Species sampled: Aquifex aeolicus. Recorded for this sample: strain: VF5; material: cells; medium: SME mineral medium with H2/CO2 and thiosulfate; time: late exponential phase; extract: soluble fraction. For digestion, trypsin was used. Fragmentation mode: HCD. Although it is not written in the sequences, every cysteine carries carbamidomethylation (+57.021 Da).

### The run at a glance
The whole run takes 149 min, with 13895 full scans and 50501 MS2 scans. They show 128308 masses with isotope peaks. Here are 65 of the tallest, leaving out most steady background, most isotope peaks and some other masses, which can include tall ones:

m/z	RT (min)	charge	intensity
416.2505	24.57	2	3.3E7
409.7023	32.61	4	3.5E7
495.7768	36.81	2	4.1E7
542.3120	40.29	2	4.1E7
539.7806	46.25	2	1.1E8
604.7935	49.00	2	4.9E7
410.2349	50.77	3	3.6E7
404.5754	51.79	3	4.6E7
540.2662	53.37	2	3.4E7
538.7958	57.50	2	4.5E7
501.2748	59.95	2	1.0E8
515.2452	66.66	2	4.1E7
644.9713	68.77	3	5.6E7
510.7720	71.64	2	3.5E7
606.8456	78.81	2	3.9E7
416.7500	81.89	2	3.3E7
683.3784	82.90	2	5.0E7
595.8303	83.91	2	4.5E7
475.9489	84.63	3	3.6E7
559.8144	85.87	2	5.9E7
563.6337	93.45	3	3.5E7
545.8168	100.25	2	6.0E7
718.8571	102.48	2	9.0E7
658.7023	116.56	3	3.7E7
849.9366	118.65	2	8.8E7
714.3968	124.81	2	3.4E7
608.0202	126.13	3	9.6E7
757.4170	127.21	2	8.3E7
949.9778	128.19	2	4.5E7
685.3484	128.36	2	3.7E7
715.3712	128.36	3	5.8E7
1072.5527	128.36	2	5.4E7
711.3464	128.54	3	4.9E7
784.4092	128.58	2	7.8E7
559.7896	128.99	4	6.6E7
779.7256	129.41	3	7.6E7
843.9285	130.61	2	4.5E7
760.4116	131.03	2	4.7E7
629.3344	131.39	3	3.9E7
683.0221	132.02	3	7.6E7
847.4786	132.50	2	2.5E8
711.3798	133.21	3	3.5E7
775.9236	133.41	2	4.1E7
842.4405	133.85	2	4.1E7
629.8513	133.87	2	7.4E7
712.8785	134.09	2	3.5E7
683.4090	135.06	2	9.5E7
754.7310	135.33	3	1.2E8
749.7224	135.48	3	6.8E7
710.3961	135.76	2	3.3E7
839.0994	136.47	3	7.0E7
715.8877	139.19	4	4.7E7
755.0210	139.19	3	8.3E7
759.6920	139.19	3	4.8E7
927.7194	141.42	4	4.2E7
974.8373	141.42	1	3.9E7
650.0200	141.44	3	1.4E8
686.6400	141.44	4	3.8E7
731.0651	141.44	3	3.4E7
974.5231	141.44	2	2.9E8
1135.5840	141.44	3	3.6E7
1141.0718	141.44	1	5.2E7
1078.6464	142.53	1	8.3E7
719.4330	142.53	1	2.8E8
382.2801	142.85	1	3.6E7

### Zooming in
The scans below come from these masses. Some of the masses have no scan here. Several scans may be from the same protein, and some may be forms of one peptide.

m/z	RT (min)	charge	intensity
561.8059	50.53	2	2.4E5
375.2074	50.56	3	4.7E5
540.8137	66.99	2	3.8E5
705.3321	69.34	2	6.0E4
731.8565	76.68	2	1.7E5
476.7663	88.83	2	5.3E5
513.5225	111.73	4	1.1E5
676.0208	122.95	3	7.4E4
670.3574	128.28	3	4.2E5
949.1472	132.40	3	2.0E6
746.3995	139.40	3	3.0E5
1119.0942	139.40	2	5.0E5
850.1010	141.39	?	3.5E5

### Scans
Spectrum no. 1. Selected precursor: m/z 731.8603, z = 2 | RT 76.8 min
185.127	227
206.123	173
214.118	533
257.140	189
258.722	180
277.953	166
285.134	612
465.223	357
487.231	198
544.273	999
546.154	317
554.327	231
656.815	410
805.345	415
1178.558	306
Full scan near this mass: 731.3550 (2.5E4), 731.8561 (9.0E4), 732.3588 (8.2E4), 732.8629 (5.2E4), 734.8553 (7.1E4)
Match: FHEDLYIPADNK via the M+1 peak, about even, 50% or another sequence or form, about even, 50%
From: nicotinamidase (pncA, O67117), if the peptide is right
Labelled peaks:
544.273	y5
285.134	b2 +FH
805.345	b6
257.140	a2

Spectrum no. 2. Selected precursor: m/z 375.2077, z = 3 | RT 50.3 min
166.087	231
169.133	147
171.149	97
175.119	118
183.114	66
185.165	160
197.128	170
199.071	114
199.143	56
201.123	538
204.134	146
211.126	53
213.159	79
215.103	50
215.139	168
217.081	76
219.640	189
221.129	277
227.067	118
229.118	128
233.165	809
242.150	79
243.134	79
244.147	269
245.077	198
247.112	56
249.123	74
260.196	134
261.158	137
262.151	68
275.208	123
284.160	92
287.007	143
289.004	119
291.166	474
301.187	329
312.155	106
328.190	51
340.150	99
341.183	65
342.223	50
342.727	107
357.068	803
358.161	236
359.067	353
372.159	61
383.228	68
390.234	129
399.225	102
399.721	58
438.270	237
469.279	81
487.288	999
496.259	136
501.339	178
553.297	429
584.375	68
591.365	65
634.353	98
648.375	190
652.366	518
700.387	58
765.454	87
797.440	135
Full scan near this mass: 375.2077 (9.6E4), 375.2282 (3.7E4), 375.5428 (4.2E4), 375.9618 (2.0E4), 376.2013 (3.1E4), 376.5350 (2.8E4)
Match: IEDIVDYKK via the M+1 peak, almost certain, 99%
From: nicotinamidase (pncA, O67117)
Labelled peaks:
275.208	y2 +KK
438.270	y3 +Y
219.640	y3 2+
553.297	y4 +D
652.366	y5 +V
765.454	y6 +I
383.228	y6 2+
243.134	b2 +IE
358.161	b3 +D
211.126	y3-NH3 2+
634.353	y5-H2O
496.259	y8-H2O 2+
340.150	b3-H2O
215.139	a2

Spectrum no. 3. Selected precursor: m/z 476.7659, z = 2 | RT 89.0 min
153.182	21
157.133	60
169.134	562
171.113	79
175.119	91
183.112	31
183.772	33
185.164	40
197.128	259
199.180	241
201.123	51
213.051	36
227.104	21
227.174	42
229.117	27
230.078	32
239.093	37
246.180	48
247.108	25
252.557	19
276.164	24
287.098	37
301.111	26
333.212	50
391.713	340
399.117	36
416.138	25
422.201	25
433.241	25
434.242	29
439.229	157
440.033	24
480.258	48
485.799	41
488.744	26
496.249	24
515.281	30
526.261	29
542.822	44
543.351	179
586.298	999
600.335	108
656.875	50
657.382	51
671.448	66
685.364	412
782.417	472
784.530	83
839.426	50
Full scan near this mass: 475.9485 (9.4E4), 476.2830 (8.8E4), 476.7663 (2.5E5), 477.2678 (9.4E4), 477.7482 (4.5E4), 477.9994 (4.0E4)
Match: GLPVFYTR, almost certain, 99%
From: nicotinamidase (pncA, O67117)
Labelled peaks:
175.119	y1 +R
276.164	y2 +T
439.229	y3 +Y
586.298	y4 +F
685.364	y5 +V
782.417	y6 +P
391.713	y6 2+
171.113	b2 +GL
422.201	y3-NH3
169.134	int PV-CO
197.128	int PV
Apparently also in the isolation window: LLDNGELKPLSVK (3+), giving b2 227.174, y2 246.180, y3 333.212, y5 543.351, y6 671.448, y7 784.530

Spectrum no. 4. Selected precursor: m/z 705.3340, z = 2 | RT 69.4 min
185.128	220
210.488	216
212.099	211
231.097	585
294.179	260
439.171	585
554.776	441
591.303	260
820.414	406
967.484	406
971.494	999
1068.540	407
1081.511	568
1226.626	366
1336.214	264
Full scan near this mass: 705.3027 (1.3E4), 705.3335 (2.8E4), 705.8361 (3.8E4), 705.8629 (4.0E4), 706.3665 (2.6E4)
Match: DWHPENHISFK, highly likely, 90%
From: nicotinamidase (pncA, O67117)
Labelled peaks:
294.179	y2 +FK
971.494	y8
554.776	y9 2+ +H
439.171	b3 +DWH

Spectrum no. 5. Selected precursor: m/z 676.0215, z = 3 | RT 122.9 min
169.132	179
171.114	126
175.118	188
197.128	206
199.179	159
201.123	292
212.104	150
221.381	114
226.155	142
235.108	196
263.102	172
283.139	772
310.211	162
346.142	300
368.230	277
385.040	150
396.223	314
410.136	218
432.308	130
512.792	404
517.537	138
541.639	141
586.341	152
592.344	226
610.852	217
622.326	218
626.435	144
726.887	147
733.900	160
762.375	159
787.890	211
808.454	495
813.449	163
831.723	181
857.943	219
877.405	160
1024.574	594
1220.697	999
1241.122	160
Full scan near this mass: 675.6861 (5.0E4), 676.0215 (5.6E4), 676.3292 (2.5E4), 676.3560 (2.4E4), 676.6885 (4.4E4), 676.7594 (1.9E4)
Match: DFM[+15.9949]PGGALPVPEGDKIIPR via the M+1 peak, highly likely, 90%
From: nicotinamidase (pncA, O67117)
Labelled peaks:
175.118	y1 +R
626.435	y5
1024.574	y9
512.792	y9 2+
1220.697	y11 +PV
610.852	y11 2+
808.454	y16 2+
263.102	b2 +DF
410.136	b3 +M[+15.9949]
368.230	y3-NH3
235.108	a2
169.132	int PV-CO
197.128	int PV
212.104	int PGG
283.139	int PGGA
310.211	int LPV
396.223	int PGGAL

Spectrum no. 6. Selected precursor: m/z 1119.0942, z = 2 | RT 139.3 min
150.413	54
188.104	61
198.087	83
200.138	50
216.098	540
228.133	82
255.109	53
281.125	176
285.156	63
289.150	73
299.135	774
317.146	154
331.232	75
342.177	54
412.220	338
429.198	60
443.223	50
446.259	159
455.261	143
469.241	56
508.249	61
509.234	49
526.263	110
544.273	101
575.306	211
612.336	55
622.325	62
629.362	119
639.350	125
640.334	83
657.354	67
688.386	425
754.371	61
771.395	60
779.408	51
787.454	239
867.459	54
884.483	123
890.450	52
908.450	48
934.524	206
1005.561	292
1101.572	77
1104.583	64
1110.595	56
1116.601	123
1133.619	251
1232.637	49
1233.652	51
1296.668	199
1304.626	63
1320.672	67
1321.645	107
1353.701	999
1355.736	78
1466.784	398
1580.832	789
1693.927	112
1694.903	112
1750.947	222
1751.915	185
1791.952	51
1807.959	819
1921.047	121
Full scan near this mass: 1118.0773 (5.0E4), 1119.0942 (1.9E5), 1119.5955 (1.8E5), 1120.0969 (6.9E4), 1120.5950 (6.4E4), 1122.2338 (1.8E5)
Match: NTTIGGINLGYQAFVLEDAIK, almost certain, 99%
From: nicotinamidase (pncA, O67117)
Labelled peaks:
331.232	y3 +AIK
446.259	y4 +D
575.306	y5 +E
688.386	y6 +L
787.454	y7 +V
934.524	y8 +F
1005.561	y9 +A
1133.619	y10 +Q
1296.668	y11 +Y
1353.701	y12 +G
1466.784	y13 +L
1580.832	y14 +N
1693.927	y15 +I
1750.947	y16 +G
1807.959	y17 +G
1921.047	y18 +I
216.098	b2 +NT
317.146	b3 +T
544.273	b6 +IGG
657.354	b7 +I
771.395	b8 +N
884.483	b9 +L
1104.583	b11 +GY
1232.637	b12 +Q
1791.952	b17
1116.601	y10-NH3
198.087	b2-H2O
299.135	b3-H2O
412.220	b4-H2O
469.241	b5-H2O
526.263	b6-H2O
639.350	b7-H2O
640.334	b7-NH3
754.371	b8-NH3
867.459	b9-NH3
188.104	a2
289.150	a3
629.362	a7
1110.595	precursor-NH3 2+
200.138	int IN-CO
228.133	int IN
285.156	int GIN
342.177	int GGIN
429.198	int LEDA

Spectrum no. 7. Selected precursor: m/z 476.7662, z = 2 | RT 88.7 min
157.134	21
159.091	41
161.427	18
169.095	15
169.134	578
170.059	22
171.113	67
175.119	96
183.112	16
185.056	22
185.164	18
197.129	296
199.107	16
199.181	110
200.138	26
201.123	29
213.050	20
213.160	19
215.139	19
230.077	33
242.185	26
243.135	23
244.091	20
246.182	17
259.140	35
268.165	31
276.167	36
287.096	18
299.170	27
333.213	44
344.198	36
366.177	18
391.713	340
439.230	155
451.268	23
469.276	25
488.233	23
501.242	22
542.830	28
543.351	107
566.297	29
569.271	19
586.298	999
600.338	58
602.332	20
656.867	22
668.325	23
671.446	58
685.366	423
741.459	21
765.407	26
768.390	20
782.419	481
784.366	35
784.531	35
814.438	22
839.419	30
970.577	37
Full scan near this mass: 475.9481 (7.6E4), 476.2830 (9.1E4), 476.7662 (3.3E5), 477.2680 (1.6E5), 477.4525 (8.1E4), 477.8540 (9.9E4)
Same precursor as scan 3 and at about the same time. Shared peaks include that scan's b2, y1, y2, y3, y4, y5, y6 and y6 2+.
Match: GLPVFYTR, almost certain, 99%
From: nicotinamidase (pncA, O67117)
Labelled peaks:
175.119	y1 +R
276.167	y2 +T
439.230	y3 +Y
586.298	y4 +F
685.366	y5 +V
782.419	y6 +P
391.713	y6 2+
171.113	b2 +GL
268.165	b3 +P
259.140	y2-NH3
569.271	y4-NH3
169.134	int PV-CO
197.129	int PV
344.198	int PVF
Apparently also in the isolation window: LLDNGELKPLSVK (3+), giving y2 246.182, y3 333.213, y5 543.351, y6 671.446, y7 784.531

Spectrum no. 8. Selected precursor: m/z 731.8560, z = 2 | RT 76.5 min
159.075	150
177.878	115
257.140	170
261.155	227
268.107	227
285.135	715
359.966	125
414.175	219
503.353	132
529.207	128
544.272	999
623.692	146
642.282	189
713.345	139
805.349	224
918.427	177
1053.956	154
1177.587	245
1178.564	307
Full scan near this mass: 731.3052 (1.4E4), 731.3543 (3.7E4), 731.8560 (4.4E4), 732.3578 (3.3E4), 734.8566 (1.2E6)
Match: FHEDLYIPADNK via the M+1 peak, almost certain, 99%
From: nicotinamidase (pncA, O67117)
Labelled peaks:
261.155	y2 +NK
544.272	y5 +PAD
1177.587	y10
285.135	b2 +FH
414.175	b3 +E
529.207	b4 +D
642.282	b5 +L
805.349	b6 +Y
918.427	b7 +I
257.140	a2

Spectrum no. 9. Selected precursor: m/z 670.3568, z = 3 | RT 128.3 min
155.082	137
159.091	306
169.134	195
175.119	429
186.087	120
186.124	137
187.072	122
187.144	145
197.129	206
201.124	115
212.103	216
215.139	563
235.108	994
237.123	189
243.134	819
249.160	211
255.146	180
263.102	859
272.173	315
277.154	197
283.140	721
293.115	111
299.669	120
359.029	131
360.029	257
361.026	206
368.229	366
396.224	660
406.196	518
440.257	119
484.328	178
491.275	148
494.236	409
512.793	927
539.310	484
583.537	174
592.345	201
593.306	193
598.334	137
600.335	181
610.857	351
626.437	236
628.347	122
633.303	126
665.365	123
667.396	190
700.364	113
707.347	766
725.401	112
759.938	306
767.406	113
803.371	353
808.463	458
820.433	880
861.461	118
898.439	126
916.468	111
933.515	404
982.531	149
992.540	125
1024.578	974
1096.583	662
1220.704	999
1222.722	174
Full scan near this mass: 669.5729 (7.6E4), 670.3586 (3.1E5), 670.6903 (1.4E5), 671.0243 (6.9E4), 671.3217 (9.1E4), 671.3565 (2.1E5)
Match: DFMPGGALPVPEGDKIIPR, almost certain, 99%
From: nicotinamidase (pncA, O67117)
Labelled peaks:
175.119	y1 +R
272.173	y2 +P
626.437	y5 +KII
1024.578	y9
512.793	y9 2+
1220.704	y11 +PV
610.857	y11 2+
667.396	y12 2+ +L
759.938	y15 2+ +GGA
808.463	y16 2+ +P
539.310	y16 3+
263.102	b2 +DF
255.146	y2-NH3
368.229	y3-NH3
235.108	a2
186.087	int GGA
212.103	int PGG
283.140	int PGGA
396.224	int PGGAL

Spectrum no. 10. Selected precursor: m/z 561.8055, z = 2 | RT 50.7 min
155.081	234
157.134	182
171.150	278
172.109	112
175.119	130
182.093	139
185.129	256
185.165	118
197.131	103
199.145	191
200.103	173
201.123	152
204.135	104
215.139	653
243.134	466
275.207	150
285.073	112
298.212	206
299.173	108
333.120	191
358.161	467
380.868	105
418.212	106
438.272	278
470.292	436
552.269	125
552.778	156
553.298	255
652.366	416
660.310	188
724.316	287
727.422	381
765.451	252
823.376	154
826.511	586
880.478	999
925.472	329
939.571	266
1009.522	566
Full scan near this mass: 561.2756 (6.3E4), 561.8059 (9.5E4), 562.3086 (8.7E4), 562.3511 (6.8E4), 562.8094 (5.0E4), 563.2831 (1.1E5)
Match: IEDIVDYKK, almost certain, 99%
From: nicotinamidase (pncA, O67117)
Labelled peaks:
275.207	y2 +KK
438.272	y3 +Y
553.298	y4 +D
652.366	y5 +V
765.451	y6 +I
880.478	y7 +D
1009.522	y8 +E
243.134	b2 +IE
358.161	b3 +D
215.139	a2

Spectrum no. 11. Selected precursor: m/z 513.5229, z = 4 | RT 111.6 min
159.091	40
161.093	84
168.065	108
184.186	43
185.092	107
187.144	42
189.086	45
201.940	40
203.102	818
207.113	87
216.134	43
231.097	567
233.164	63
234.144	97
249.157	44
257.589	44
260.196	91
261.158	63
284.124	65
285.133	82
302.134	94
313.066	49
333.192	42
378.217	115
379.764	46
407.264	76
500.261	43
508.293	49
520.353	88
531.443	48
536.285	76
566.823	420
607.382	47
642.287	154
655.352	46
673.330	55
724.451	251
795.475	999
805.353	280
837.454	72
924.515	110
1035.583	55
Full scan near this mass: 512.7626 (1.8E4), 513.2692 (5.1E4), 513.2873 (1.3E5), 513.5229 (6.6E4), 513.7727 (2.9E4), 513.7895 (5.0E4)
Match: FHEDLYIPADNKFIISK via the M+1 peak, highly likely, 90%
From: nicotinamidase (pncA, O67117)
Labelled peaks:
234.144	y2 +SK
607.382	y5 +FII
1035.583	y9
566.823	y10 2+ +P
378.217	y10 3+
285.133	b2 +FH
642.287	b5 +EDL
805.353	b6 +Y
216.134	y2-H2O
284.124	int PAD
673.330	int PADNKF

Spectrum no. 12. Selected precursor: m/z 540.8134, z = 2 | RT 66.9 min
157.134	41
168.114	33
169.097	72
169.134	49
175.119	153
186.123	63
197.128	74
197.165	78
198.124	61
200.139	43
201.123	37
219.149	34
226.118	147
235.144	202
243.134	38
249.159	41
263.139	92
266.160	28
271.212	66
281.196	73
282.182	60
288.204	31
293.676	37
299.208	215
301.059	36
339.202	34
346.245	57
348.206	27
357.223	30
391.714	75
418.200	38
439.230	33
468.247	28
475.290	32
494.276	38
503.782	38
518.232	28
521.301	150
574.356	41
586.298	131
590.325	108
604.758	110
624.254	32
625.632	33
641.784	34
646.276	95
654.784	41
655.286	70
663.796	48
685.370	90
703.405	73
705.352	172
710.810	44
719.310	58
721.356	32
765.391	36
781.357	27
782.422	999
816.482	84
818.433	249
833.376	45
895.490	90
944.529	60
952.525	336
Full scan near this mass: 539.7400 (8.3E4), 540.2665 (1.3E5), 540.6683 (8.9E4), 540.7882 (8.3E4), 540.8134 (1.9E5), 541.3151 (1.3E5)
Compared with scan 7, this peptide measures about 128.09 Da heavier. Shared peaks include scan 7's y1, y3, y4, y5, y6 and y6 2+. Shifted by that mass: scan 7's b2 to 299.208 (b3 here).
Match: KGLPVFYTR, almost certain, 99%
From: nicotinamidase (pncA, O67117)
Labelled peaks:
175.119	y1 +R
439.230	y3 +YT
586.298	y4 +F
685.370	y5 +V
782.422	y6 +P
391.714	y6 2+
952.525	y8 +GL
186.123	b2 +KG
299.208	b3 +L
765.391	y6-NH3
168.114	b2-H2O
169.097	b2-NH3
281.196	b3-H2O
282.182	b3-NH3
271.212	a3
169.134	int PV-CO
197.128	int PV

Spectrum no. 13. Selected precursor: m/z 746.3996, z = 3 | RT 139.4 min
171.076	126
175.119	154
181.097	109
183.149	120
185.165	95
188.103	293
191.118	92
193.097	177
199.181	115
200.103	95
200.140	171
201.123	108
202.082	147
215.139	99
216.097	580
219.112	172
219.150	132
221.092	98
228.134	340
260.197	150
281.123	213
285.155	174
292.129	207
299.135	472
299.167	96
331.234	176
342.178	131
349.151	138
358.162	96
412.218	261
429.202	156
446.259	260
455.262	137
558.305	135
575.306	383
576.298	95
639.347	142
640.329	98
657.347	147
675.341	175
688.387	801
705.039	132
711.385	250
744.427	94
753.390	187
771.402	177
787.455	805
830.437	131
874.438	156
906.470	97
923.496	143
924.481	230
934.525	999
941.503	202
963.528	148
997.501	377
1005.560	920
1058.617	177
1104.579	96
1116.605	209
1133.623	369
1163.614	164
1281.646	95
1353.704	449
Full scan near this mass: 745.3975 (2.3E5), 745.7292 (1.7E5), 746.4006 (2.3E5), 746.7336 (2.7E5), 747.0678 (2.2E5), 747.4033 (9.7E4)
The same neutral mass as scan 6, in a different charge state and at about the same time. Recurring here: that scan's y4, y5, y6, y7, y8, y9, y10 and y12.
Match: NTTIGGINLGYQAFVLEDAIK, almost certain, 99%
From: nicotinamidase (pncA, O67117)
Labelled peaks:
260.197	y2 +IK
331.234	y3 +A
446.259	y4 +D
575.306	y5 +E
688.387	y6 +L
787.455	y7 +V
934.525	y8 +F
1005.560	y9 +A
1133.623	y10 +Q
1353.704	y12 +GY
216.097	b2 +NT
771.402	b8
941.503	b10 +LG
1104.579	b11 +Y
1116.605	y10-NH3
558.305	y10-H2O 2+
299.135	b3-H2O
412.218	b4-H2O
639.347	b7-H2O
640.329	b7-NH3
753.390	b8-H2O
923.496	b10-H2O
924.481	b10-NH3
188.103	a2
191.118	int AF-CO
193.097	int GY-CO
200.103	int QA
200.140	int IN-CO
215.139	int TI
219.112	int AF
221.092	int GY
228.134	int IN
285.155	int GIN
292.129	int YQ
342.178	int GGIN
349.151	int GYQ
358.162	int LED

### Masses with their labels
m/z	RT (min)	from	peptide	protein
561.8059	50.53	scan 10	IEDIVDYKK	pncA
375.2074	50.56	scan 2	IEDIVDYKK via the M+1 peak	pncA
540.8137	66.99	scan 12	KGLPVFYTR	pncA
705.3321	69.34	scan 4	DWHPENHISFK	pncA
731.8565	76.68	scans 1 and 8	FHEDLYIPADNK via the M+1 peak	pncA
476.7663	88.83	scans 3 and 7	GLPVFYTR	pncA
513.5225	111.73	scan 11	FHEDLYIPADNKFIISK via the M+1 peak	pncA
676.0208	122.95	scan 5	DFM[+15.9949]PGGALPVPEGDKIIPR via the M+1 peak	pncA
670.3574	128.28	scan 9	DFMPGGALPVPEGDKIIPR	pncA
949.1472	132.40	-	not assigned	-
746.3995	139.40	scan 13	NTTIGGINLGYQAFVLEDAIK	pncA
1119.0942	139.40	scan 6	NTTIGGINLGYQAFVLEDAIK	pncA
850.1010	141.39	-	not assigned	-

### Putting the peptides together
- Scans 2, 3, 4, 5, 6, 7, 8, 9, 10, 11, 12 and 13: 8 peptides of nicotinamidase (pncA, O67117). These scans cover residues 19-37, 48-67, 86-102, 144-164 and 190-198 of its 198 residues. Scan 1 may belong here too.